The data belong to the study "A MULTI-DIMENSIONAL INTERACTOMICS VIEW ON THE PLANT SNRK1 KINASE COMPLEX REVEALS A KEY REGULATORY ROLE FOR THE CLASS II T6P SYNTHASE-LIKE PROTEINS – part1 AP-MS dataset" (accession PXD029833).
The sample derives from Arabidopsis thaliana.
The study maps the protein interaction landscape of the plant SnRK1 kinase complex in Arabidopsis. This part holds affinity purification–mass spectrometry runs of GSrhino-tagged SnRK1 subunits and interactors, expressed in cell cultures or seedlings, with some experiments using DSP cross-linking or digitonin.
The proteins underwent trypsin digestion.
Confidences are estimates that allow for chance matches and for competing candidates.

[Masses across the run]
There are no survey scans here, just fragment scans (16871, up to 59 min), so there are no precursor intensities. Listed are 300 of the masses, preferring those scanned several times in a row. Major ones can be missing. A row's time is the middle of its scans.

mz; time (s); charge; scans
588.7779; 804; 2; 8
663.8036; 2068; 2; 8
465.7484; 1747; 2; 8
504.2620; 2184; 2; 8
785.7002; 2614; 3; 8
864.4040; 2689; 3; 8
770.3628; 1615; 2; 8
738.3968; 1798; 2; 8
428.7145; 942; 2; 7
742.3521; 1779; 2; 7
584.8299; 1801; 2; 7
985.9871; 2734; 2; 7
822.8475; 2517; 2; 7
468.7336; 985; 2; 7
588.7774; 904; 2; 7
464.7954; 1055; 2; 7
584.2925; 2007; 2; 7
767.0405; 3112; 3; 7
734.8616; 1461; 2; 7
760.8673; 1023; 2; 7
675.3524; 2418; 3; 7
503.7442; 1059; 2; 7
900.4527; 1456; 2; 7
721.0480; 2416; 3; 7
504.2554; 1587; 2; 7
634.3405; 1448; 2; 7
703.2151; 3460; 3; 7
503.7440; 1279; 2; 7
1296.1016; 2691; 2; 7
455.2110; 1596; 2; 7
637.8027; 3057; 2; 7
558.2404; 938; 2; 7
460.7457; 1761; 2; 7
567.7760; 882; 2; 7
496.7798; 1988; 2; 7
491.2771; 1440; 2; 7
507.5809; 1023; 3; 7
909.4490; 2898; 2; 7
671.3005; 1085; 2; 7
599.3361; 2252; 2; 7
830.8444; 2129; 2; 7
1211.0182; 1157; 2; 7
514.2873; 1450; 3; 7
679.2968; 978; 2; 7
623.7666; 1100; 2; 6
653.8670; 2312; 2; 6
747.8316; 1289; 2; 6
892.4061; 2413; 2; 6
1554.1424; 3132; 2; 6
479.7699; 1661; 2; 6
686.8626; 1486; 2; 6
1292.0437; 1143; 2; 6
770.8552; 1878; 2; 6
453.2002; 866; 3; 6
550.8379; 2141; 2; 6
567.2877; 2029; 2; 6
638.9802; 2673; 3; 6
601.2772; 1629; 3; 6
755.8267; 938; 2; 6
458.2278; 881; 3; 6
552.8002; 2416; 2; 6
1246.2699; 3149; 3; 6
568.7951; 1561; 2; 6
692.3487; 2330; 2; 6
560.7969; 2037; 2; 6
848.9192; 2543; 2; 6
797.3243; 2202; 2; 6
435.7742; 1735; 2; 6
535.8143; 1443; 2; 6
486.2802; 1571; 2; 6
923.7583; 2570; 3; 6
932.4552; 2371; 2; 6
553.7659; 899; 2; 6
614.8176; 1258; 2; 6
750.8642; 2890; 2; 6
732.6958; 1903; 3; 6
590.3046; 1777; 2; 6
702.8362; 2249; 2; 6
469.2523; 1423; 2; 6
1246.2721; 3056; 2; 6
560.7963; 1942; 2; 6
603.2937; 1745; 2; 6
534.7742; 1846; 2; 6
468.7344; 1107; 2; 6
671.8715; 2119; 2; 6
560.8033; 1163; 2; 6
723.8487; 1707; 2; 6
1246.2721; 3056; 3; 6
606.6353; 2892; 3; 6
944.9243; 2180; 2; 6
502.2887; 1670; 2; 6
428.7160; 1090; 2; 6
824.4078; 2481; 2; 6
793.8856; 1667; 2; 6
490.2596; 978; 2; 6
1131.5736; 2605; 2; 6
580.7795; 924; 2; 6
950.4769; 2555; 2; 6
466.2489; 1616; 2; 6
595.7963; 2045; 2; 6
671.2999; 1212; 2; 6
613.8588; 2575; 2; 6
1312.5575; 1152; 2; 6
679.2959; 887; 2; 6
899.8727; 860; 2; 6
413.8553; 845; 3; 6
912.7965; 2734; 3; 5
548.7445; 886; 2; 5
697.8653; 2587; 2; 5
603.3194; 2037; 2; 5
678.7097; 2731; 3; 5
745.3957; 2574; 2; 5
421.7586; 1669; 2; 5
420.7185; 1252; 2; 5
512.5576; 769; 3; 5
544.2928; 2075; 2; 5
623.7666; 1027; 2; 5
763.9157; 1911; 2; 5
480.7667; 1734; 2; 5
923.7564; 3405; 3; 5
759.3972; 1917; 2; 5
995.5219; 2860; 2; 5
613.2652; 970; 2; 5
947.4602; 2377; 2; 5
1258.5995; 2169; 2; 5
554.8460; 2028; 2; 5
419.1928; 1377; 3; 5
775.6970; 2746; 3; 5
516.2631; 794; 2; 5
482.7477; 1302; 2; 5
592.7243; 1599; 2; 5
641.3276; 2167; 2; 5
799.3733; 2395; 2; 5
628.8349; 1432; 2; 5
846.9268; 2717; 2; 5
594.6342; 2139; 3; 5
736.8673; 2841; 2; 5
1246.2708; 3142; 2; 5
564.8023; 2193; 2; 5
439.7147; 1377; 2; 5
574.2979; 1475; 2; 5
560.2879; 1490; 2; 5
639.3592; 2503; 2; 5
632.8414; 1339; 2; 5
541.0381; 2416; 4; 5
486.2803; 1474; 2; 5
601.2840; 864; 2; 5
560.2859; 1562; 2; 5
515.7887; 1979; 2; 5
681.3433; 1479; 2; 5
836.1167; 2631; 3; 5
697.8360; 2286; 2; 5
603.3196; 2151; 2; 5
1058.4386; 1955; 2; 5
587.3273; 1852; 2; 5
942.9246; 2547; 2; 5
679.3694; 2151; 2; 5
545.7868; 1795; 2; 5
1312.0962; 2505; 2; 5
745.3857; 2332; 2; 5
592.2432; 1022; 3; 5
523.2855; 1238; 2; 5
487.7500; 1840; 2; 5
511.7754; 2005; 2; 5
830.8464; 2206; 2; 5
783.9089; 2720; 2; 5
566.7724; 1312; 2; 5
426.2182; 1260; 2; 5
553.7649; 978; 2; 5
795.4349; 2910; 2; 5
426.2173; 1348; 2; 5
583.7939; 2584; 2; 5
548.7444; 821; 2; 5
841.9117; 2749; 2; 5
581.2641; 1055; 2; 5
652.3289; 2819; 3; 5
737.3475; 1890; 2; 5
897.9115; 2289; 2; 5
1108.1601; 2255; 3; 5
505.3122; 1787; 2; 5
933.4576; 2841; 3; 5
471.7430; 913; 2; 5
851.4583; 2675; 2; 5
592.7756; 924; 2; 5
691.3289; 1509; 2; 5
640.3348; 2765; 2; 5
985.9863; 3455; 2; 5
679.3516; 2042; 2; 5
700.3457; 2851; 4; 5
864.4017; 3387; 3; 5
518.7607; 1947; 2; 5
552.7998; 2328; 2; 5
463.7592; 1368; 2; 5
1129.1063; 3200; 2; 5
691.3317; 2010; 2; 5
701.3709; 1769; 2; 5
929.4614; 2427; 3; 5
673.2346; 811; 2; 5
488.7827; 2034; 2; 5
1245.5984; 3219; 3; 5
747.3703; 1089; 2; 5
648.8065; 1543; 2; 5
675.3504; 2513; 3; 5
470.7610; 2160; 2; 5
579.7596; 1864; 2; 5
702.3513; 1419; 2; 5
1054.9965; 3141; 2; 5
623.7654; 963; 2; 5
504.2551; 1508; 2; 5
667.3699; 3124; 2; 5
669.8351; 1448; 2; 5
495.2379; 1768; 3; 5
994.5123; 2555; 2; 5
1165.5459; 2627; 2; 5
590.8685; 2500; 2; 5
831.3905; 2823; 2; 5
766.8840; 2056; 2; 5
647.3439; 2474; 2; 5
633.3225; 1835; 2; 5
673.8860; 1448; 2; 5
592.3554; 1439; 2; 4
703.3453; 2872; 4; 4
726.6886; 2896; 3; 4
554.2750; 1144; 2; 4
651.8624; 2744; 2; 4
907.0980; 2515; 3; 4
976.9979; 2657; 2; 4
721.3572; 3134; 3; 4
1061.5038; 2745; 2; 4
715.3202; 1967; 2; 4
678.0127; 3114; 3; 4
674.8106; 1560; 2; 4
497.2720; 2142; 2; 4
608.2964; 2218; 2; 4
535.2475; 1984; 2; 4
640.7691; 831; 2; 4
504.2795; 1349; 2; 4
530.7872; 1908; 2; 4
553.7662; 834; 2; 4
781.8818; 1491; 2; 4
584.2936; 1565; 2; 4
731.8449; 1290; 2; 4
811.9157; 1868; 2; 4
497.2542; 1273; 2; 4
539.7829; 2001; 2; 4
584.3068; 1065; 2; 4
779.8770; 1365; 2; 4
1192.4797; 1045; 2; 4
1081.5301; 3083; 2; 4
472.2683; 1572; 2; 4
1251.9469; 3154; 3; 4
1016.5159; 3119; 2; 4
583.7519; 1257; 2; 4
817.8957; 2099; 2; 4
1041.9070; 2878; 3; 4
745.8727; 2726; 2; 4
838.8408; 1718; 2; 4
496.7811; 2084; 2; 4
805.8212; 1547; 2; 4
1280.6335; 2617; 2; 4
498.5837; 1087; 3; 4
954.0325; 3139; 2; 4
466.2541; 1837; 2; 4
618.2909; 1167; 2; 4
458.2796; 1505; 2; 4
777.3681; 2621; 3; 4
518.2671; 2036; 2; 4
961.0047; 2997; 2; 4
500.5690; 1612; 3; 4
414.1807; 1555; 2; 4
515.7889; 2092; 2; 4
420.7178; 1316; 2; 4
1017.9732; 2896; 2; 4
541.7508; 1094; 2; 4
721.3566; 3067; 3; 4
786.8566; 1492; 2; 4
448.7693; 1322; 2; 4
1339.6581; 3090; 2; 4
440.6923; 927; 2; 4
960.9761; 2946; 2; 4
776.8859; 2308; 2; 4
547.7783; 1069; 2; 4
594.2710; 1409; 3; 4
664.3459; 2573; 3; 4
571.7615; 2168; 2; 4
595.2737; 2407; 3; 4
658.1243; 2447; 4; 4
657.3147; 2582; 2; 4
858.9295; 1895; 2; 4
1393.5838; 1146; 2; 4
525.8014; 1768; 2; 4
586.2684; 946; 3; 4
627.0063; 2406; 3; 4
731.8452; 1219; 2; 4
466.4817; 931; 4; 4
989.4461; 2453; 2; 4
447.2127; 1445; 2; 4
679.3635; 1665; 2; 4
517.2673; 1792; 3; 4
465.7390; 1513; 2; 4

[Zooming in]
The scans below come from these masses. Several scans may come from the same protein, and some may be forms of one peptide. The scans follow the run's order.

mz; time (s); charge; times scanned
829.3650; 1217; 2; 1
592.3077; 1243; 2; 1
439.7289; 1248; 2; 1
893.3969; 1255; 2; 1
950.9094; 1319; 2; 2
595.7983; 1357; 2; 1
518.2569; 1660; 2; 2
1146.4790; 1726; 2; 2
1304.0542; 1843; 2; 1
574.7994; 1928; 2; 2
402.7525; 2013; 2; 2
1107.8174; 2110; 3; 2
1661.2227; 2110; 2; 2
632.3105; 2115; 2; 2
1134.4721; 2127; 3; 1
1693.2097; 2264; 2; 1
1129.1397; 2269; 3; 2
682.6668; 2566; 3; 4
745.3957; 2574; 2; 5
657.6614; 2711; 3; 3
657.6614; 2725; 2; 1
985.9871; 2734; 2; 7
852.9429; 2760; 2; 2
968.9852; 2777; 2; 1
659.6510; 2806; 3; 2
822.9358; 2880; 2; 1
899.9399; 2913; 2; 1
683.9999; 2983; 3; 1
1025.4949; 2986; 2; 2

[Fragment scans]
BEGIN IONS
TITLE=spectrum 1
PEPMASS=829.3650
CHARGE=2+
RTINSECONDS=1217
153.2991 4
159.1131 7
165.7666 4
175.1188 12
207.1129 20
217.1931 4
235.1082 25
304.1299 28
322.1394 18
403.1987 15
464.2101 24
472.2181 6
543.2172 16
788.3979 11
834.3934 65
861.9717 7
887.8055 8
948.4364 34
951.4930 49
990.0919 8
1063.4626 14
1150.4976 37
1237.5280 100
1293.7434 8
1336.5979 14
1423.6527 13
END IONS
Peak identities: 175.1188 is y1, 207.1129 is a2, 235.1082 is b2, 304.1299 is b3-H2O, 322.1394 is b3, 403.1987 is b4-H2O, 464.2101 is y4, 834.3934 is y8, 948.4364 is y9, 1063.4626 is y10, 1150.4976 is y11, 1237.5280 is y12, 1336.5979 is y13
Top hit: AYSVSSDNPSSVSSDR (0.99)

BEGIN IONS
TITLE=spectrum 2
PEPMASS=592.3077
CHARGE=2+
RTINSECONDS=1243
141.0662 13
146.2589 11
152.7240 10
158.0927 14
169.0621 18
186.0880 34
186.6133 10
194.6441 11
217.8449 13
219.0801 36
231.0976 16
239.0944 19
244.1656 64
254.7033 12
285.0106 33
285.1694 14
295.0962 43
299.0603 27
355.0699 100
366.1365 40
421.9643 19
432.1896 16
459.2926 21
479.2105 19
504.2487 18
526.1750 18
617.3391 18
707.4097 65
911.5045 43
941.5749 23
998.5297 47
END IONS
Peak identities: 158.0927 is a2, 169.0621 is b2-NH3, 186.0880 is b2, 244.1656 is y2, 459.2926 is y4, 707.4097 is y6, 911.5045 is y8, 998.5297 is y9
Top hit: ANSGFFTSKPK (0.99)

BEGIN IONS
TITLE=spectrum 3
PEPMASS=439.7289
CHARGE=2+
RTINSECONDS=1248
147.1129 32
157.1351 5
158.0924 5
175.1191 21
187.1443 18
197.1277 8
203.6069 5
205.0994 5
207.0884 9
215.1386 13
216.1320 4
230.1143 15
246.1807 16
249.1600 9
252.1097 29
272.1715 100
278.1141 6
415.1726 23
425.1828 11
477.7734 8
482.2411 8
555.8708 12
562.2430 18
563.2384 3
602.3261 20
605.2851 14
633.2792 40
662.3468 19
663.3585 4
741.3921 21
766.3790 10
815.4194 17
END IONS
Peak identities: 147.1129 is y1, 246.1807 is y2, 252.1097 is b2, 415.1726 is b3, 425.1828 is internal NYF, 562.2430 is b4, 605.2851 is a5, 633.2792 is b5, 741.3921 is y6
Top hit: HNYFAVK (0.99)

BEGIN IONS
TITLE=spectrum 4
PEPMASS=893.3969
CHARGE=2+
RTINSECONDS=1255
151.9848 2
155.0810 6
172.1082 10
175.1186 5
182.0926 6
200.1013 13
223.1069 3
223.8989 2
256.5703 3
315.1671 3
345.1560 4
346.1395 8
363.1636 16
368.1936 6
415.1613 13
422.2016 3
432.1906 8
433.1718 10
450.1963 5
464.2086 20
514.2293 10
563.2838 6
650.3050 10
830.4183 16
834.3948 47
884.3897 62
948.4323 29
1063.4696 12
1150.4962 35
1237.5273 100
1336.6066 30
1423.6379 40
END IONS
Relative to scan 1, the neutral mass is about 128.06 Da heavier. The peaks in common include that scan's y1, y4, y8, y9, y10, y11, y12 and y13. Shifted by that mass: that scan's b2 to 363.1636 (b3 here), b3 to 450.1963 (b4 here).
Peak identities: 172.1082 is a2, 175.1186 is y1, 182.0926 is b2-H2O, 200.1013 is b2, 345.1560 is b3-H2O, 346.1395 is b3-NH3, 363.1636 is b3, 422.2016 is a4, 432.1906 is b4-H2O, 433.1718 is b4-NH3, 450.1963 is b4, 464.2086 is y4, 563.2838 is y5, 650.3050 is y6, 834.3948 is y8, 884.3897 is p-H2O++, 948.4323 is y9, 1063.4696 is y10, 1150.4962 is y11, 1237.5273 is y12, 1336.6066 is y13, 1423.6379 is y14
Top hit: QAYSVSSDNPSSVSSDR (0.99)

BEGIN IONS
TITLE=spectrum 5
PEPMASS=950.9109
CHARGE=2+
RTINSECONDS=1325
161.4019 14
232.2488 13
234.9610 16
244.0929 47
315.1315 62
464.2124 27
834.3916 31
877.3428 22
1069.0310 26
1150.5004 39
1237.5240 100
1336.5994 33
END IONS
Relative to scan 4, the neutral mass is about 115.03 Da heavier. Shared peaks include scan 4's y4, y8, y11, y12 and y13. Moved by the same mass: that scan's b2 to 315.1315 (b3 here).
Peak identities: 244.0929 is b2, 315.1315 is b3, 464.2124 is y4, 834.3916 is y8, 1150.5004 is y11, 1237.5240 is y12, 1336.5994 is y13
Top hit: DQAYSVSSDNPSSVSSDR (0.90)

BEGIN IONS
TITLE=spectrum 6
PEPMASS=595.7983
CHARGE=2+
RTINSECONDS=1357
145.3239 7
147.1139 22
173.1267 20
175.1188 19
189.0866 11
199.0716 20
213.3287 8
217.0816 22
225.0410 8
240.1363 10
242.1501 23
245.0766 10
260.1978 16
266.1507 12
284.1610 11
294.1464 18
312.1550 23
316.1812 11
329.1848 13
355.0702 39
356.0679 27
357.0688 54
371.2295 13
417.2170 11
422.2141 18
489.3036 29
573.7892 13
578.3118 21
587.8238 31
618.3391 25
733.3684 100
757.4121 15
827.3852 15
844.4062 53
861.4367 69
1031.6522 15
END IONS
Peak identities: 147.1139 is y1, 189.0866 is a2, 199.0716 is b2-H2O, 217.0816 is b2, 242.1501 is internal LQ, 245.0766 is internal DE, 260.1978 is y2, 312.1550 is b3-H2O, 329.1848 is internal SLQ, 371.2295 is y3-NH3, 422.2141 is y7-H2O++, 489.3036 is y4, 618.3391 is y5, 733.3684 is y6, 844.4062 is y7-NH3, 861.4367 is y7
Top hit: ESLQDETQLK (0.99)

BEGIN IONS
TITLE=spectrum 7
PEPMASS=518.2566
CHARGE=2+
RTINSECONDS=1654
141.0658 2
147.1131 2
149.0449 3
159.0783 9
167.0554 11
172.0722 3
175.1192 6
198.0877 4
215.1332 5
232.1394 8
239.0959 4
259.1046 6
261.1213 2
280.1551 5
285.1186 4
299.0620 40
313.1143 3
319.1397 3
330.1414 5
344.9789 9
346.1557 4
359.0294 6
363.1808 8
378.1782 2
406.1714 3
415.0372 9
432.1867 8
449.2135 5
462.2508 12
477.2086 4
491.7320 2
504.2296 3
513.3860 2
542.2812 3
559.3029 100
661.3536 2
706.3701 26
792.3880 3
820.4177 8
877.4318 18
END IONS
Peak identities: 141.0658 is b2-H2O, 159.0783 is b2, 172.0722 is internal GN, 175.1192 is y1, 198.0877 is b3-H2O, 232.1394 is y2, 259.1046 is internal SGN, 280.1551 is y5++, 313.1143 is b4-NH3, 319.1397 is internal GNF, 330.1414 is b4, 346.1557 is y3-NH3, 363.1808 is y3, 406.1714 is internal SGNF, 449.2135 is a5, 462.2508 is y4, 477.2086 is b5, 542.2812 is y5-NH3, 559.3029 is y5, 706.3701 is y6, 820.4177 is y7, 877.4318 is y8
Top hit: ASGNFPVMGR (0.99)

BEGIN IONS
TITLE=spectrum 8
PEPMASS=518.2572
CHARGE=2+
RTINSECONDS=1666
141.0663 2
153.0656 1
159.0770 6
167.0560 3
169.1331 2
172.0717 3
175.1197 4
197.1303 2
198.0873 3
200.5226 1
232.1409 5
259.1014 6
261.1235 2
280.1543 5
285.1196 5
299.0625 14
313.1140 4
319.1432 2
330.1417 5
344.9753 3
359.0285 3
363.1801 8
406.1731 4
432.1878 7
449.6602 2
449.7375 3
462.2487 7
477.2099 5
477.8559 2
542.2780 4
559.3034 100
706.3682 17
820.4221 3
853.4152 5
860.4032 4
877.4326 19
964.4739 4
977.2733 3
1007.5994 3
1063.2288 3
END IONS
The same precursor as scan 7 and at about the same time. Shared peaks include scan 7's y2, y3, y4, y5, y5++, y6, y7 and y8.
Peak identities: 141.0663 is b2-H2O, 159.0770 is b2, 169.1331 is internal PV-CO, 172.0717 is internal GN, 175.1197 is y1, 197.1303 is internal PV, 198.0873 is b3-H2O, 232.1409 is y2, 280.1543 is y5++, 313.1140 is b4-NH3, 319.1432 is internal GNF, 330.1417 is b4, 363.1801 is y3, 406.1731 is internal SGNF, 462.2487 is y4, 477.2099 is b5, 542.2780 is y5-NH3, 559.3034 is y5, 706.3682 is y6, 820.4221 is y7, 860.4032 is y8-NH3, 877.4326 is y8, 964.4739 is y9
Top hit: ASGNFPVMGR (0.99)

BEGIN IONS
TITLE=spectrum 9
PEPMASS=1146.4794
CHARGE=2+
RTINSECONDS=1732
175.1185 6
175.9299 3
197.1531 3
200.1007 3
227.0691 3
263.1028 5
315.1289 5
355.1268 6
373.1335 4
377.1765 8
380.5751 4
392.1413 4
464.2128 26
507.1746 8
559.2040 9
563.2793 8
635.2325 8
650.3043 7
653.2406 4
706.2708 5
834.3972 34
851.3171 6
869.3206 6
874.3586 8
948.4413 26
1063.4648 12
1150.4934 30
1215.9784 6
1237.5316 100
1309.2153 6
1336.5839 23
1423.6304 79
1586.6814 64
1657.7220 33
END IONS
Against scan 5, the neutral mass is about 391.14 Da heavier. Recurring here: scan 5's y4, y8, y11, y12 and y13. Shifted by that mass: that scan's b2 to 635.2325 (b5 here), b3 to 706.2708 (b6 here).
Peak identities: 175.1185 is y1, 263.1028 is b2, 315.1289 is internal DQA, 355.1268 is internal EDQ-H2O, 373.1335 is internal EDQ, 377.1765 is y3, 392.1413 is b3, 464.2128 is y4, 507.1746 is b4, 563.2793 is y5, 635.2325 is b5, 650.3043 is y6, 706.2708 is b6, 834.3972 is y8, 851.3171 is b7-H2O, 869.3206 is b7, 948.4413 is y9, 1063.4648 is y10, 1150.4934 is y11, 1237.5316 is y12, 1336.5839 is y13, 1423.6304 is y14, 1586.6814 is y15, 1657.7220 is y16
Top hit: FDEDQAYSVSSDNPSSVSSDR (0.99)

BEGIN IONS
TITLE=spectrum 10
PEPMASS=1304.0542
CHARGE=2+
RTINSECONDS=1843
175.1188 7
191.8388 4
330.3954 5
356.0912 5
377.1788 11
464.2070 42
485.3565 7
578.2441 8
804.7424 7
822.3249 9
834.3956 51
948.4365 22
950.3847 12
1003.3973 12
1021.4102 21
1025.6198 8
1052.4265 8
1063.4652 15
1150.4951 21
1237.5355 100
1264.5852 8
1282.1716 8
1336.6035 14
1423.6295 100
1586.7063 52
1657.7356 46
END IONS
Against scan 9, this peptide measures about 315.15 Da heavier. Recurring here: that scan's y9, y10, y11, y12, y13, y14, y15 and y16. Shifted by that mass: that scan's b2 to 578.2441 (b5 here), b4 to 822.3249 (b7 here), b5 to 950.3847 (b8 here), b6 to 1021.4102 (b9 here).
Peak identities: 175.1188 is y1, 377.1788 is y3, 464.2070 is y4, 578.2441 is b5, 822.3249 is b7, 834.3956 is y8, 948.4365 is y9, 950.3847 is b8, 1003.3973 is b9-H2O, 1021.4102 is b9, 1063.4652 is y10, 1150.4951 is y11, 1237.5355 is y12, 1336.6035 is y13, 1423.6295 is y14, 1586.7063 is y15, 1657.7356 is y16
Top hit: VSEFDEDQAYSVSSDNPSSVSSDR (0.99)

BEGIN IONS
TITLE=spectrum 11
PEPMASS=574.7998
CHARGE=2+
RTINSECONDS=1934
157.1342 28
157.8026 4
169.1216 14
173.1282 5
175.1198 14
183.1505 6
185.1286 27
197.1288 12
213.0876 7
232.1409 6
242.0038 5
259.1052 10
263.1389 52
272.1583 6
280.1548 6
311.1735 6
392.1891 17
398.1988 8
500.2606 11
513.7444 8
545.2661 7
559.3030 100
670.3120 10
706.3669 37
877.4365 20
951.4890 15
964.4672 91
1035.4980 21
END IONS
Compared with scan 8, the neutral mass is about 113.09 Da heavier. Shared peaks include that scan's y1, y2, y5, y5++, y6, y8 and y9. Shifted by that mass: scan 8's b2 to 272.1583 (b3 here).
Peak identities: 157.1342 is a2, 175.1198 is y1, 185.1286 is b2, 197.1288 is internal PV, 232.1409 is y2, 259.1052 is internal SGN, 272.1583 is b3, 280.1548 is y5++, 311.1735 is b4-H2O, 559.3030 is y5, 706.3669 is y6, 877.4365 is y8, 964.4672 is y9, 1035.4980 is y10
Top hit: LASGNFPVMGR (0.99)

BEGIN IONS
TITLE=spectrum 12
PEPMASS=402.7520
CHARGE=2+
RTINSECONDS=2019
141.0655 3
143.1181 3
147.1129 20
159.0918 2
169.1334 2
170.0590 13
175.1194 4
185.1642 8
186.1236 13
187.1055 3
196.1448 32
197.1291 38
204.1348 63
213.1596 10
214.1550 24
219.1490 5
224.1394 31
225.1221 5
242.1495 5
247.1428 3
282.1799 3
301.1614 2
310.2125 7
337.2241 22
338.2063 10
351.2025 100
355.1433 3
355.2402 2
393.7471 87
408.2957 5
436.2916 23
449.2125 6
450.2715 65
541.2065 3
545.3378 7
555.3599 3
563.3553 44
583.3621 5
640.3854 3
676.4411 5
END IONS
Peak identities: 147.1129 is y1, 185.1642 is internal IV-CO, 186.1236 is y2-H2O, 187.1055 is y2-NH3, 204.1348 is y2, 213.1596 is internal IV, 214.1550 is a2, 219.1490 is internal VF-CO, 224.1394 is b2-H2O, 225.1221 is b2-NH3, 242.1495 is b2, 247.1428 is internal VF, 282.1799 is y5++, 337.2241 is b3-H2O, 338.2063 is b3-NH3, 351.2025 is y3, 393.7471 is p-H2O++, 436.2916 is b4-H2O, 450.2715 is y4, 563.3553 is y5, 583.3621 is b5-H2O, 640.3854 is b6-H2O, 676.4411 is y6
Top hit: QLIVFGK (0.99)

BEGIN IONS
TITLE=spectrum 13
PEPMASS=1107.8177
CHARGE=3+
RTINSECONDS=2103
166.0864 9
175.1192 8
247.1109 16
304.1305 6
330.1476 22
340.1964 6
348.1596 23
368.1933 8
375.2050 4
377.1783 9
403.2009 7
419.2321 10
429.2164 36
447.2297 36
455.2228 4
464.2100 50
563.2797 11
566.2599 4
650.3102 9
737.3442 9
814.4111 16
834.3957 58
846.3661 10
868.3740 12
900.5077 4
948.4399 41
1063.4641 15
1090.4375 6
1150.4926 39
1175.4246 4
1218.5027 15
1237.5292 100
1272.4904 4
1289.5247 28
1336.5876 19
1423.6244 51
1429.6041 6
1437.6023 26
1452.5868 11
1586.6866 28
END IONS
Compared with scan 10, the neutral mass is about 714.34 Da heavier. The peaks in common include that scan's y8, y9, y10, y11, y12, y13, y14 and y15.
Peak identities: 175.1192 is y1, 247.1109 is b2, 330.1476 is b3-H2O, 348.1596 is b3, 368.1933 is internal VPGN, 377.1783 is y3, 419.2321 is a4, 429.2164 is b4-H2O, 447.2297 is b4, 455.2228 is internal PGNVS, 464.2100 is y4, 563.2797 is y5, 650.3102 is y6, 737.3442 is y7, 814.4111 is b8, 834.3957 is y8, 948.4399 is y9, 1063.4641 is y10, 1150.4926 is y11, 1237.5292 is y12, 1336.5876 is y13, 1423.6244 is y14, 1429.6041 is y27-NH3++, 1586.6866 is y15
Top hit: VM(ox)TVPGNVSEFDEDQAYSVSSDNPSSVSSDR (0.99)

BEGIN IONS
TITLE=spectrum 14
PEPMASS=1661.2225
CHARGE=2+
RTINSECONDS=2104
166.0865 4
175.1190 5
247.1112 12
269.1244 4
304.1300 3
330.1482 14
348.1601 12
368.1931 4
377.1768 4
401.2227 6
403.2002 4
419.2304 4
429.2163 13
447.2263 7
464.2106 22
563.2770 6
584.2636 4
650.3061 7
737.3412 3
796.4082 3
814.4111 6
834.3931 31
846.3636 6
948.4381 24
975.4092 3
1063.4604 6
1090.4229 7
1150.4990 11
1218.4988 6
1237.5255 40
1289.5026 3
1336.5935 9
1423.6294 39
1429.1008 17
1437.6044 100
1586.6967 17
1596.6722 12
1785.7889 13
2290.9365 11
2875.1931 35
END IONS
The same neutral mass as scan 13, at another charge and at about the same time. Shared peaks include that scan's y8, y9, y10, y11, y12, y13, y14 and y15.
Peak identities: 175.1190 is y1, 247.1112 is b2, 269.1244 is internal PGN, 330.1482 is b3-H2O, 348.1601 is b3, 368.1931 is internal VPGN, 377.1768 is y3, 419.2304 is a4, 429.2163 is b4-H2O, 447.2263 is b4, 464.2106 is y4, 563.2770 is y5, 584.2636 is internal PGNVSE, 650.3061 is y6, 737.3412 is y7, 796.4082 is b8-H2O, 814.4111 is b8, 834.3931 is y8, 948.4381 is y9, 1063.4604 is y10, 1150.4990 is y11, 1237.5255 is y12, 1336.5935 is y13, 1423.6294 is y14, 1429.1008 is y27-H2O++, 1586.6967 is y15, 1785.7889 is y17, 2875.1931 is y27
Top hit: VM(ox)TVPGNVSEFDEDQAYSVSSDNPSSVSSDR (0.99)

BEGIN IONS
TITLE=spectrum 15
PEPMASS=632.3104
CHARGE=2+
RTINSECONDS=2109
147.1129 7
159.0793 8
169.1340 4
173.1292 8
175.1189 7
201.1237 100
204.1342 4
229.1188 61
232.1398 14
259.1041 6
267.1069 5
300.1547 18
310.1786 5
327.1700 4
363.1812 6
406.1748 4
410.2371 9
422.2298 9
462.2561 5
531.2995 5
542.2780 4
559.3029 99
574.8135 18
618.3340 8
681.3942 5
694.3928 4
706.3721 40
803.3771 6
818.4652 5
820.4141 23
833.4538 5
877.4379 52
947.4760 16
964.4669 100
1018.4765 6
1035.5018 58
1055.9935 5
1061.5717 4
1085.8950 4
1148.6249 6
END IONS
Relative to scan 11, this peptide measures about 115.02 Da heavier. Shared peaks include scan 11's y1, y2, y5, y6, y8, y9 and y10. Moved by the same mass: that scan's b2 to 300.1547 (b3 here).
Peak identities: 175.1189 is y1, 201.1237 is a2, 229.1188 is b2, 232.1398 is y2, 259.1041 is internal SGN, 300.1547 is b3, 363.1812 is y3, 406.1748 is internal SGNF, 542.2780 is y5-NH3, 559.3029 is y5, 706.3721 is y6, 820.4141 is y7, 877.4379 is y8, 964.4669 is y9, 1018.4765 is y10-NH3, 1035.5018 is y10
Top hit: DLASGNFPVMGR (0.99)

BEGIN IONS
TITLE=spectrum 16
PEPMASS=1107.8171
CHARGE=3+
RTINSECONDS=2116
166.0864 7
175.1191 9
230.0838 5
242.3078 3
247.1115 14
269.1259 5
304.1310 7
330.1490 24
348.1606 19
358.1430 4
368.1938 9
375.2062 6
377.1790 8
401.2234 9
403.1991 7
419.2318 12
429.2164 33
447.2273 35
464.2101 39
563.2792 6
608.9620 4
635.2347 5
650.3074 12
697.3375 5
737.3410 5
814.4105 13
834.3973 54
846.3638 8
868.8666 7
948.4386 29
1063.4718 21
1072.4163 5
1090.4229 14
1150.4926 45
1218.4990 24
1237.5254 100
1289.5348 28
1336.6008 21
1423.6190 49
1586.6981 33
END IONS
The same neutral mass as scan 14, at another charge and at about the same time. The peaks in common include that scan's y8, y9, y10, y11, y12, y13, y14 and y15.
Peak identities: 175.1191 is y1, 247.1115 is b2, 269.1259 is internal PGN, 330.1490 is b3-H2O, 348.1606 is b3, 368.1938 is internal VPGN, 377.1790 is y3, 419.2318 is a4, 429.2164 is b4-H2O, 447.2273 is b4, 464.2101 is y4, 563.2792 is y5, 650.3074 is y6, 697.3375 is b7-H2O, 737.3410 is y7, 814.4105 is b8, 834.3973 is y8, 948.4386 is y9, 1063.4718 is y10, 1150.4926 is y11, 1237.5254 is y12, 1336.6008 is y13, 1423.6190 is y14, 1586.6981 is y15
Top hit: VM(ox)TVPGNVSEFDEDQAYSVSSDNPSSVSSDR (0.99)

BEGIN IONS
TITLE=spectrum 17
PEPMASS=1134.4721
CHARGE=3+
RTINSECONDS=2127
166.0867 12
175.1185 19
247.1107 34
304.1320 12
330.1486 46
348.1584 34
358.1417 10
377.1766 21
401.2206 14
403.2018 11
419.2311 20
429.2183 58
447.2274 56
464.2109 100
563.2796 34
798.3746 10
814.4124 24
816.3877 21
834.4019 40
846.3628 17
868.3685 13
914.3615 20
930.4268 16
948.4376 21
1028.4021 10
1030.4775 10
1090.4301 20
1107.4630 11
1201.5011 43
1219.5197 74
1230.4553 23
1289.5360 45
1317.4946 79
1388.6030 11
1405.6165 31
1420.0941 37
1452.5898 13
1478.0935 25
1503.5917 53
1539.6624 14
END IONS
Relative to scan 13, this peptide measures about 79.96 Da heavier. The peaks in common include that scan's b2, b3, b4, b8, y1, y3, y4 and y5. Shifted by that mass: scan 13's y8 to 914.3615, y9 to 1028.4021, y11 to 1230.4553, y12 to 1317.4946, y14 to 1503.5917.
Peak identities: 175.1185 is y1, 247.1107 is b2, 330.1486 is b3-H2O, 348.1584 is b3, 377.1766 is y3, 419.2311 is a4, 429.2183 is b4-H2O, 447.2274 is b4, 464.2109 is y4, 563.2796 is y5, 814.4124 is b8, 816.3877 is y8-H3PO4, 914.3615 is y8, 930.4268 is y9-H3PO4, 1028.4021 is y9, 1030.4775 is b10, 1219.5197 is y12-H3PO4, 1230.4553 is y11, 1317.4946 is y12, 1405.6165 is y14-H3PO4, 1478.0935 is y27++, 1503.5917 is y14
Top hit: VM(ox)TVPGNVSEFDEDQAYSVSSDNPS(ph)SVSSDR (0.50); alternatively VM(ox)TVPGNVSEFDEDQAYSVSSDNPSS(ph)VSSDR (0.35)

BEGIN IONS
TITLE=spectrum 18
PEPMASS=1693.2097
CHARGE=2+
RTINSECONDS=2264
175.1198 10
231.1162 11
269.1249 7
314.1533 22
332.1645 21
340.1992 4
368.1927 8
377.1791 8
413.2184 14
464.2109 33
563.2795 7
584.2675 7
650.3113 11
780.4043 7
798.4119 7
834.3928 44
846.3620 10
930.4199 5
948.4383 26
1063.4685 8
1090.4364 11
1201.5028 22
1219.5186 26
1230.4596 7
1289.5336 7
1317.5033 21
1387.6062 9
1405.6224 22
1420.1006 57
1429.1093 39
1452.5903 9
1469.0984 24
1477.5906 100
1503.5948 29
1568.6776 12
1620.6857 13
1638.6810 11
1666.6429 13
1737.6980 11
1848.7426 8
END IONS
Compared with scan 13, the neutral mass is about 63.97 Da heavier. The peaks in common include scan 13's y1, y3, y4, y5, y6, y8, y9 and y10.
Peak identities: 175.1198 is y1, 231.1162 is b2, 269.1249 is internal PGN, 314.1533 is b3-H2O, 332.1645 is b3, 368.1927 is internal VPGN, 377.1791 is y3, 413.2184 is b4-H2O, 464.2109 is y4, 563.2795 is y5, 584.2675 is internal PGNVSE, 650.3113 is y6, 780.4043 is b8-H2O, 798.4119 is b8, 834.3928 is y8, 930.4199 is y9-H2O, 948.4383 is y9, 1063.4685 is y10, 1219.5186 is y12-H3PO4, 1230.4596 is y11, 1317.5033 is y12, 1387.6062 is b13-H2O, 1405.6224 is b13, 1429.1093 is y27-H3PO4++, 1469.0984 is y27-H2O++, 1503.5948 is y14, 1568.6776 is y15-H3PO4, 1666.6429 is y15, 1737.6980 is y16, 1848.7426 is y17-NH3
Top hit: VMTVPGNVSEFDEDQAYSVSS(ph)DNPSSVSSDR (0.85); alternatively VMTVPGNVSEFDEDQAYSVS(ph)SDNPSSVSSDR (0.10)

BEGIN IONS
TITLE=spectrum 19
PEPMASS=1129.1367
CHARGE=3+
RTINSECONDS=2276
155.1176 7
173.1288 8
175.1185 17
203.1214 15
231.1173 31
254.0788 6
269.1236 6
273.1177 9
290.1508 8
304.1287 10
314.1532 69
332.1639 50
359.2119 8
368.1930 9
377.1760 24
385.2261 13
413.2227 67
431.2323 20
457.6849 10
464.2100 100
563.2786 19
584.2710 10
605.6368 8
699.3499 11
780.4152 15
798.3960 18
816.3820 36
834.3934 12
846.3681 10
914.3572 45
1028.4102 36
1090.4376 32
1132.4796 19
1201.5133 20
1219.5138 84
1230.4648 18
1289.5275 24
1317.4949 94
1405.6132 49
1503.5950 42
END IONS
The same neutral mass as scan 18, in a different charge state and at about the same time. A modification may sit on another residue here, which would move the fragments between the two sites. The peaks in common include scan 18's b3, y1, y3, y4, y5, y11, y12 and y14.
Peak identities: 175.1185 is y1, 203.1214 is a2, 231.1173 is b2, 269.1236 is internal PGN, 273.1177 is y2-NH3, 314.1532 is b3-H2O, 332.1639 is b3, 368.1930 is internal VPGN, 377.1760 is y3, 413.2227 is b4-H2O, 431.2323 is b4, 457.6849 is y8++, 464.2100 is y4, 563.2786 is y5, 584.2710 is internal PGNVSE, 699.3499 is b7, 816.3820 is y8-H3PO4, 914.3572 is y8, 1028.4102 is y9, 1132.4796 is y11-H3PO4, 1219.5138 is y12-H3PO4, 1230.4648 is y11, 1317.4949 is y12, 1503.5950 is y14
Top hit: VMTVPGNVSEFDEDQAYSVSSDNPS(ph)SVSSDR (0.55); alternatively VMTVPGNVSEFDEDQAYSVSSDNPSS(ph)VSSDR (0.40)

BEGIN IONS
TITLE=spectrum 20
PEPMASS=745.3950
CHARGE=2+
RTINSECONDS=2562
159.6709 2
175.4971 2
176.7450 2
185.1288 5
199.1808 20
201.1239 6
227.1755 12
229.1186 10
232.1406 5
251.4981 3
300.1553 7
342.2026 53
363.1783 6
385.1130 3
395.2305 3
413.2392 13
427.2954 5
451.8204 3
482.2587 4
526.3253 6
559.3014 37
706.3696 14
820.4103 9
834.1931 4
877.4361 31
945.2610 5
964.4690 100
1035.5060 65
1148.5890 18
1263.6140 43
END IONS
Compared with scan 15, the neutral mass is about 226.17 Da heavier. Shared peaks include scan 15's y2, y3, y5, y6, y7, y8, y9 and y10. Shifted by that mass: that scan's b3 to 526.3253 (b5 here).
Peak identities: 185.1288 is internal LA, 199.1808 is a2, 201.1239 is internal LD-CO, 227.1755 is b2, 229.1186 is internal LD, 232.1406 is y2, 300.1553 is internal DLA, 342.2026 is b3, 363.1783 is y3, 413.2392 is internal LDLA, 526.3253 is b5, 559.3014 is y5, 706.3696 is y6, 820.4103 is y7, 877.4361 is y8, 964.4690 is y9, 1035.5060 is y10, 1148.5890 is y11, 1263.6140 is y12
Top hit: LLDLASGNFPVMGR (0.99)

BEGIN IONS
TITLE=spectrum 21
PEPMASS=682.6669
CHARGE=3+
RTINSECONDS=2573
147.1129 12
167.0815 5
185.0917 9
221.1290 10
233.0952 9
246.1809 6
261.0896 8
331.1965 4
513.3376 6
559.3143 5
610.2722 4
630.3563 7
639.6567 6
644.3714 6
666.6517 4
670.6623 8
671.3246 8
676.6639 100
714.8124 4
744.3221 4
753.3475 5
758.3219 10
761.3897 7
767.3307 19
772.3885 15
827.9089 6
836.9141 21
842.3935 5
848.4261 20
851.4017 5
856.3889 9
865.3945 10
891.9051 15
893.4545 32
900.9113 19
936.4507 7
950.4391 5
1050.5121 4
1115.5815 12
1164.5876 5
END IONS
Peak identities: none
Top hit: unidentified

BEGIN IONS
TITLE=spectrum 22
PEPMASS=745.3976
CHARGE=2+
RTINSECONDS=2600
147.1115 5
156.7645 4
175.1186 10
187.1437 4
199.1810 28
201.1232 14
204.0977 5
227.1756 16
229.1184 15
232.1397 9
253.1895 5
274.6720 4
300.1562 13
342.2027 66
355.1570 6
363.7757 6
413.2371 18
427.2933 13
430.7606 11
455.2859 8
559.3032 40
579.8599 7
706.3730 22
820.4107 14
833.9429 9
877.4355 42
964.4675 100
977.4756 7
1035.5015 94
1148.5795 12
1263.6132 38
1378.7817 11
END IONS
Same precursor as scan 20. The peaks in common include that scan's y5, y6, y7, y8, y9, y10, y11 and y12.
Peak identities: 175.1186 is y1, 199.1810 is a2, 201.1232 is internal LD-CO, 227.1756 is b2, 229.1184 is internal LD, 232.1397 is y2, 300.1562 is internal DLA, 342.2027 is b3, 413.2371 is internal LDLA, 427.2933 is a4, 455.2859 is b4, 559.3032 is y5, 706.3730 is y6, 820.4107 is y7, 877.4355 is y8, 964.4675 is y9, 1035.5015 is y10, 1148.5795 is y11, 1263.6132 is y12
Top hit: LLDLASGNFPVMGR (0.99)

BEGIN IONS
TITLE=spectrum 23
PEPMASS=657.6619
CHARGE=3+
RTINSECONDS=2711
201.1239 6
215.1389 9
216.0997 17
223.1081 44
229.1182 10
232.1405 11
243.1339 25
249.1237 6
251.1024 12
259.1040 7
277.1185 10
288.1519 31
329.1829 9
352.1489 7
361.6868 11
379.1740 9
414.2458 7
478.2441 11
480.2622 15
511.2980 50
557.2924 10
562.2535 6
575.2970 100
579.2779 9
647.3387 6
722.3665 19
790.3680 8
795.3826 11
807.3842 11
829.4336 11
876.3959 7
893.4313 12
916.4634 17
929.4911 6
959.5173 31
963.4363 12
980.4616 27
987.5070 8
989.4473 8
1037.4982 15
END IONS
Peak identities: 201.1239 is internal LD-CO, 216.0997 is internal TN, 223.1081 is a2, 229.1182 is internal LD, 232.1405 is y2, 251.1024 is b2, 259.1040 is internal SGN, 288.1519 is y5++, 329.1829 is internal TNL, 352.1489 is b3, 361.6868 is y6++, 379.1740 is y3, 414.2458 is y4-CH4SO, 478.2441 is y4, 511.2980 is y5-CH4SO, 562.2535 is b5-NH3, 575.2970 is y5, 579.2779 is b5, 722.3665 is y6, 790.3680 is b7-NH3, 807.3842 is b7, 829.4336 is y8-CH4SO, 876.3959 is y8-NH3, 893.4313 is y8, 916.4634 is y9-CH4SO, 963.4363 is y9-NH3, 980.4616 is y9, 987.5070 is y10-CH4SO
Top hit: SYTNLLDLASGNFPVM(ox)GR (0.99)

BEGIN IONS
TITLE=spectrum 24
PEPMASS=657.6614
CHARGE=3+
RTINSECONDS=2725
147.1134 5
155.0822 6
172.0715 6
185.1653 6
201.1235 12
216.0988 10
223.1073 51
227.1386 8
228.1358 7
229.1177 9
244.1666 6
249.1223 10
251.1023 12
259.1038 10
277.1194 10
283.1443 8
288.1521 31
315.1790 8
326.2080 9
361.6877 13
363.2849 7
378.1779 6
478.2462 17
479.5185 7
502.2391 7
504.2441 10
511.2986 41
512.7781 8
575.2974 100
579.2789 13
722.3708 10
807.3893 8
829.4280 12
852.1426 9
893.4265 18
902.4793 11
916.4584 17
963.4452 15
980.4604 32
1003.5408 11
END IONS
The same precursor as scan 23 and at about the same time. The peaks in common include that scan's b7, y4, y5, y5++, y6, y6++, y8 and y9.
Peak identities: 172.0715 is internal GN, 201.1235 is internal LD-CO, 216.0988 is internal TN, 223.1073 is a2, 228.1358 is internal NL, 229.1177 is internal LD, 251.1023 is b2, 259.1038 is internal SGN, 288.1521 is y5++, 315.1790 is y3-CH4SO, 361.6877 is y6++, 478.2462 is y4, 511.2986 is y5-CH4SO, 575.2974 is y5, 579.2789 is b5, 722.3708 is y6, 807.3893 is b7, 829.4280 is y8-CH4SO, 893.4265 is y8, 916.4584 is y9-CH4SO, 963.4452 is y9-NH3, 980.4604 is y9
Top hit: SYTNLLDLASGNFPVM(ox)GR (0.90)

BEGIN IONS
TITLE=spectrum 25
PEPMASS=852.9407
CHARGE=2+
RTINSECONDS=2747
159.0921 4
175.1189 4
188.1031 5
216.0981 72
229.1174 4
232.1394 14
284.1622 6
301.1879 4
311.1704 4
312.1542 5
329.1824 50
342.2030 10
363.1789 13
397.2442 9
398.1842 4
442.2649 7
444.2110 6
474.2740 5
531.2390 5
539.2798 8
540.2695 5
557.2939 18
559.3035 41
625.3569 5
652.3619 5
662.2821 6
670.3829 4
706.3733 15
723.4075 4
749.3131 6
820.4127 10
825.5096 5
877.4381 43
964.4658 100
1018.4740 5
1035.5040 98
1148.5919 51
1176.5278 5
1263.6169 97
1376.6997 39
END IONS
Relative to scan 22, the neutral mass is about 215.09 Da heavier. The peaks in common include that scan's y5, y6, y7, y8, y9, y10, y11 and y12. Shifted by that mass: that scan's b2 to 442.2649 (b4 here), b3 to 557.2939 (b5 here), b4 to 670.3829 (b6 here).
Peak identities: 175.1189 is y1, 188.1031 is a2, 216.0981 is b2, 229.1174 is internal LD, 232.1394 is y2, 301.1879 is a3, 311.1704 is b3-H2O, 312.1542 is b3-NH3, 329.1824 is b3, 342.2030 is internal LLD, 363.1789 is y3, 442.2649 is b4, 539.2798 is b5-H2O, 540.2695 is b5-NH3, 557.2939 is b5, 559.3035 is y5, 652.3619 is b6-H2O, 670.3829 is b6, 706.3733 is y6, 723.4075 is b7-H2O, 820.4127 is y7, 877.4381 is y8, 964.4658 is y9, 1018.4740 is y10-NH3, 1035.5040 is y10, 1148.5919 is y11, 1263.6169 is y12, 1376.6997 is y13
Top hit: TNLLDLASGNFPVMGR (0.99)

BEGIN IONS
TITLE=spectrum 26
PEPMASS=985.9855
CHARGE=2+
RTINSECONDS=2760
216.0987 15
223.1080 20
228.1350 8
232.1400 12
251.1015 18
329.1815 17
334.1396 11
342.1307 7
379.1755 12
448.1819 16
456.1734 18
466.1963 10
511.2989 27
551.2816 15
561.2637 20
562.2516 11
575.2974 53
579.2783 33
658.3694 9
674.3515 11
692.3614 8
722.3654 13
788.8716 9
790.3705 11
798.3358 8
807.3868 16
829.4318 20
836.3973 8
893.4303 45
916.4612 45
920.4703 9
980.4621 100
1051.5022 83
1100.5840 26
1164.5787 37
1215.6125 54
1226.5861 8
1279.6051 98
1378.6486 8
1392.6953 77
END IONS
Same neutral mass as scan 24, at another charge. Recurring here: that scan's b2, b5, b7, y5, y6, y8 and y9.
Peak identities: 216.0987 is internal TN, 223.1080 is a2, 228.1350 is internal NL, 232.1400 is y2, 251.1015 is b2, 329.1815 is internal TNL, 334.1396 is b3-H2O, 379.1755 is y3, 448.1819 is b4-H2O, 466.1963 is b4, 511.2989 is y5-CH4SO, 551.2816 is a5, 561.2637 is b5-H2O, 562.2516 is b5-NH3, 575.2974 is y5, 579.2783 is b5, 658.3694 is y6-CH4SO, 674.3515 is b6-H2O, 692.3614 is b6, 722.3654 is y6, 790.3705 is b7-NH3, 807.3868 is b7, 829.4318 is y8-CH4SO, 893.4303 is y8, 916.4612 is y9-CH4SO, 920.4703 is b8, 980.4621 is y9, 1051.5022 is y10, 1100.5840 is y11-CH4SO, 1164.5787 is y11, 1215.6125 is y12-CH4SO, 1279.6051 is y12, 1378.6486 is b13-H2O, 1392.6953 is y13
Top hit: SYTNLLDLASGNFPVM(ox)GR (0.99)

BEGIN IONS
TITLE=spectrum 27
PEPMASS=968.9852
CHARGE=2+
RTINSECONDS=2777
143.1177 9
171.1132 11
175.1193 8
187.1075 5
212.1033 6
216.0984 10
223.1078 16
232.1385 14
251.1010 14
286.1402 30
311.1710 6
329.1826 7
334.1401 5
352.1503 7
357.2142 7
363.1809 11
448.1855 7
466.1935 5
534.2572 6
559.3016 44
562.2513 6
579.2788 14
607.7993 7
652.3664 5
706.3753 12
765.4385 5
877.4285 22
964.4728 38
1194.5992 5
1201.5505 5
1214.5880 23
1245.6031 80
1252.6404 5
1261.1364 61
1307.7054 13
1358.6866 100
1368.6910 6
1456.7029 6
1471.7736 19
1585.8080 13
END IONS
Compared with scan 26, this peptide measures about 34.00 Da lighter. Shared peaks include scan 26's b2, b4, b5 and y2. Moved by the same mass: that scan's y12 to 1245.6031, y13 to 1358.6866.
Peak identities: 175.1193 is y1, 216.0984 is internal TN, 223.1078 is a2, 232.1385 is y2, 251.1010 is b2, 311.1710 is internal TNL-H2O, 329.1826 is internal TNL, 334.1401 is b3-H2O, 352.1503 is b3, 363.1809 is y3, 448.1855 is b4-H2O, 466.1935 is b4, 559.3016 is y5, 562.2513 is b5-NH3, 579.2788 is b5, 706.3753 is y6, 877.4285 is y8, 964.4728 is y9, 1245.6031 is y12, 1358.6866 is y13, 1471.7736 is y14, 1585.8080 is y15
Top hit: SYTNLLD(-h2o)LASGNFPVMGR (0.85)

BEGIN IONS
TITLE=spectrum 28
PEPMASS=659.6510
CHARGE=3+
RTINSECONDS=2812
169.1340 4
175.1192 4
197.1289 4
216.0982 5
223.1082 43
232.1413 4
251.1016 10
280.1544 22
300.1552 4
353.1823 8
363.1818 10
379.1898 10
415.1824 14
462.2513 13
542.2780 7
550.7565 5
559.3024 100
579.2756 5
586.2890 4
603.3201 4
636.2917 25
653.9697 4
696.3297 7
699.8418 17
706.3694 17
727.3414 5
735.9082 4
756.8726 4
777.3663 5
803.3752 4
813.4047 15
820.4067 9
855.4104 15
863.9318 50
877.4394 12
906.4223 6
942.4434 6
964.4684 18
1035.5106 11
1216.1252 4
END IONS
Against scan 23, the neutral mass is about 5.97 Da heavier. Recurring here: scan 23's b2, b5 and y2.
Peak identities: 169.1340 is internal PV-CO, 175.1192 is y1, 197.1289 is internal PV, 216.0982 is internal TN, 223.1082 is a2, 232.1413 is y2, 251.1016 is b2, 280.1544 is y5++, 363.1818 is y3, 462.2513 is y4, 542.2780 is y5-NH3, 559.3024 is y5, 579.2756 is b5, 653.9697 is p-NH3+++, 699.8418 is y13++, 706.3694 is y6, 803.3752 is y7-NH3, 813.4047 is y15++, 820.4067 is y7, 855.4104 is y16-NH3++, 863.9318 is y16++, 877.4394 is y8, 942.4434 is b8, 964.4684 is y9, 1035.5106 is y10
Top hit: SYTNLLDLASGNFPVMGR with a sodium ion in place of a proton (+21.982 Da); the site is not settled (0.90)

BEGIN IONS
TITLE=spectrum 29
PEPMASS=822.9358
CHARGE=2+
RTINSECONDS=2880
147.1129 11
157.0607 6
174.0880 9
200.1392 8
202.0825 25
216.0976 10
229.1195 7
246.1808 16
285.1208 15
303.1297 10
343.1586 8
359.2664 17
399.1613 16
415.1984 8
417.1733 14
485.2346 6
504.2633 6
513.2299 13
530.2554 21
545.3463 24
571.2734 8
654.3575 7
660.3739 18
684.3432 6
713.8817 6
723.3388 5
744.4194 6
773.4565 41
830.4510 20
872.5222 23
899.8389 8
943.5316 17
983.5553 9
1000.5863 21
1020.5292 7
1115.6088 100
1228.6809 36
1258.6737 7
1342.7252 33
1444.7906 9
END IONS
Peak identities: 147.1129 is y1, 174.0880 is a2, 202.0825 is b2, 216.0976 is internal TN, 229.1195 is internal ID, 246.1808 is y2, 285.1208 is b3-H2O, 303.1297 is b3, 343.1586 is internal NID, 359.2664 is y3, 399.1613 is b4-H2O, 415.1984 is internal IDW, 417.1733 is b4, 513.2299 is b5-NH3, 530.2554 is b5, 545.3463 is y4, 660.3739 is y5, 713.8817 is y12-NH3++, 773.4565 is y6, 872.5222 is y7, 983.5553 is y8-NH3, 1000.5863 is y8, 1115.6088 is y9, 1228.6809 is y10, 1342.7252 is y11
Top hit: NSTNIDQVIDWLVK (0.99)

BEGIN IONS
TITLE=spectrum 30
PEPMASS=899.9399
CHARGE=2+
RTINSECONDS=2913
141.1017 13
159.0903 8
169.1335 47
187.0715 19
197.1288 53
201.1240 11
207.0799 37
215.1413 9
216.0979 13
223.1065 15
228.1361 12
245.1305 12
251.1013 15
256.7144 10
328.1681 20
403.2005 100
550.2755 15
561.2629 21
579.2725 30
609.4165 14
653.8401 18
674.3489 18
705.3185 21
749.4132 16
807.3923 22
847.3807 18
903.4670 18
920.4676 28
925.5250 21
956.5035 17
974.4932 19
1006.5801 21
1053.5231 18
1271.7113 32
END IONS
Relative to scan 26, this peptide measures about 172.09 Da lighter. Recurring here: scan 26's b2, b5, b7 and b8. Shifted by that mass: scan 26's y3 to 207.0799 (y2 here), y5 to 403.2005 (y4 here), y6 to 550.2755 (y5 here).
Peak identities: 169.1335 is internal PV-CO, 197.1288 is internal PV, 207.0799 is y2, 216.0979 is internal TN, 223.1065 is a2, 228.1361 is internal NL, 245.1305 is internal FP, 251.1013 is b2, 328.1681 is internal PVM, 403.2005 is y4, 550.2755 is y5, 561.2629 is b5-H2O, 579.2725 is b5, 674.3489 is b6-H2O, 807.3923 is b7, 920.4676 is b8, 974.4932 is b9-NH3
Top hit: SYTNLLDLASGNFPVMG (0.90)

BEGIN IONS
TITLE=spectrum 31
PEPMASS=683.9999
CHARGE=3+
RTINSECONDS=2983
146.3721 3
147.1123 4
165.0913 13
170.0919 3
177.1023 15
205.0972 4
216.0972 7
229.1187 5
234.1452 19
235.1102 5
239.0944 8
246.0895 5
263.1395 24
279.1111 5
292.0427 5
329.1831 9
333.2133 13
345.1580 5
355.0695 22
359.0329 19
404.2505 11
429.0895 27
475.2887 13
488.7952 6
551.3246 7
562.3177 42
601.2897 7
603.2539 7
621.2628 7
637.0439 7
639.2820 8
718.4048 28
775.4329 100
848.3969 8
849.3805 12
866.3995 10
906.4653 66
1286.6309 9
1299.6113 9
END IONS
Peak identities: 147.1123 is y1, 177.1023 is a2, 205.0972 is b2, 216.0972 is internal TN, 229.1187 is internal ID, 234.1452 is y2, 246.0895 is internal MGG, 329.1831 is internal VSAA, 333.2133 is y3, 345.1580 is internal MGGV, 404.2505 is y4, 475.2887 is y5, 562.3177 is y6, 621.2628 is b6-NH3, 718.4048 is y8, 775.4329 is y9, 848.3969 is b8-H2O, 849.3805 is b8-NH3, 866.3995 is b8, 906.4653 is y10, 1299.6113 is y13
Top hit: GFTNFAIDFMMGGVSAAVSK (0.99)

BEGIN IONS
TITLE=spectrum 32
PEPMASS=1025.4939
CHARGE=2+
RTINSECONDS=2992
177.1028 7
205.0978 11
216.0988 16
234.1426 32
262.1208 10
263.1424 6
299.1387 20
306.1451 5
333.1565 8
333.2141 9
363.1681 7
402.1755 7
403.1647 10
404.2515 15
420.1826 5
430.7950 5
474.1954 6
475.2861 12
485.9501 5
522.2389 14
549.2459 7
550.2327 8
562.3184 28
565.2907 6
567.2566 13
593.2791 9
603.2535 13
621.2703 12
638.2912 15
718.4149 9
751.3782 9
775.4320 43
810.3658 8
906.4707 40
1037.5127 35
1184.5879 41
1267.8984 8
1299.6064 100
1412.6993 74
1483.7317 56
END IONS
Same neutral mass as scan 31, at another charge and at about the same time. The peaks in common include scan 31's y3, y4, y5, y6, y8, y9, y10 and y13.
Peak identities: 177.1028 is a2, 205.0978 is b2, 216.0988 is internal TN, 234.1426 is y2, 262.1208 is internal NF, 306.1451 is b3, 333.1565 is internal NFA, 333.2141 is y3, 363.1681 is internal FTN, 402.1755 is b4-H2O, 403.1647 is b4-NH3, 404.2515 is y4, 420.1826 is b4, 475.2861 is y5, 549.2459 is b5-H2O, 550.2327 is b5-NH3, 562.3184 is y6, 567.2566 is b5, 621.2703 is b6-NH3, 638.2912 is b6, 718.4149 is y8, 751.3782 is b7, 775.4320 is y9, 906.4707 is y10, 1037.5127 is y11, 1184.5879 is y12, 1299.6064 is y13, 1412.6993 is y14, 1483.7317 is y15
Top hit: GFTNFAIDFMMGGVSAAVSK (0.99)

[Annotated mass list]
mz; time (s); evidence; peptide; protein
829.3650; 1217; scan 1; AYSVSSDNPSSVSSDR; TPS7
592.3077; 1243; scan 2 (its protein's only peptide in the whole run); ANSGFFTSKPK; DCAF1 (rests on one peptide)
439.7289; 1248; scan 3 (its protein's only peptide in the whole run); HNYFAVK; PME2 (rests on one peptide)
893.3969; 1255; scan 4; QAYSVSSDNPSSVSSDR; TPS7
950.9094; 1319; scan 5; DQAYSVSSDNPSSVSSDR; TPS7
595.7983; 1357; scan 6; ESLQDETQLK; Ubiquitin carboxyl-terminal hydrolase-related protein (F4JCR3)
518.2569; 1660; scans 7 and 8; ASGNFPVMGR; TPS7
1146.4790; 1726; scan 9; FDEDQAYSVSSDNPSSVSSDR; TPS7
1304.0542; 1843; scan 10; VSEFDEDQAYSVSSDNPSSVSSDR; TPS7
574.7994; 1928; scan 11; LASGNFPVMGR; TPS7
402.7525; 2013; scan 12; QLIVFGK; AAC2 (or a close relative)
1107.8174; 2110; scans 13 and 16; VM(ox)TVPGNVSEFDEDQAYSVSSDNPSSVSSDR; TPS7
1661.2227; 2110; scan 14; VM(ox)TVPGNVSEFDEDQAYSVSSDNPSSVSSDR; TPS7
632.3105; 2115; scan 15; DLASGNFPVMGR; TPS7
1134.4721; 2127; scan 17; VM(ox)TVPGNVSEFDEDQAYSVSSDNPS(ph)SVSSDR (site uncertain); TPS7
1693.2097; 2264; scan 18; VMTVPGNVSEFDEDQAYSVSS(ph)DNPSSVSSDR (site uncertain); TPS7
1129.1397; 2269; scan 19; VMTVPGNVSEFDEDQAYSVSSDNPS(ph)SVSSDR (site uncertain); TPS7
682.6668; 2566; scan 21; no label; -
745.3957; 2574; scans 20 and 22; LLDLASGNFPVMGR; TPS7
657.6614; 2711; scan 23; SYTNLLDLASGNFPVM(ox)GR; TPS7
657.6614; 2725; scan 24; SYTNLLDLASGNFPVM(ox)GR; TPS7
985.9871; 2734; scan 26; SYTNLLDLASGNFPVM(ox)GR; TPS7
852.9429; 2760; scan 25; TNLLDLASGNFPVMGR; TPS7
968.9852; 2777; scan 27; SYTNLLD(-h2o)LASGNFPVMGR; TPS7
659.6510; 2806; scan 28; SYTNLLDLASGNFPVMGR with a sodium ion in place of a proton (+21.982 Da); the site is not settled; TPS7
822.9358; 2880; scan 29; NSTNIDQVIDWLVK; ARL8A (or a close relative)
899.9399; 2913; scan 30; SYTNLLDLASGNFPVMG; TPS7
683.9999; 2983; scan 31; GFTNFAIDFMMGGVSAAVSK; AAC2
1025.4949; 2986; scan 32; GFTNFAIDFMMGGVSAAVSK; AAC2

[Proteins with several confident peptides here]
- Scans 1, 4, 5, 7, 8, 9, 10, 11, 13, 14, 15, 16, 17, 18, 19, 20, 22, 23, 24, 25, 26, 27, 28 and 30: 13 peptides of Probable alpha,alpha-trehalose-phosphate synthase [UDP-forming] 7 (TPS7, Q9LMI0). These scans cover residues 5-22 and 30-60 of its 851 residues.
- Scans 12, 31 and 32: 2 peptides of ADP,ATP carrier protein 2, mitochondrial (AAC2, P40941). These scans cover residues 80-99 and 372-378 of its 385 residues. 1 of the peptides could also come from a close relative.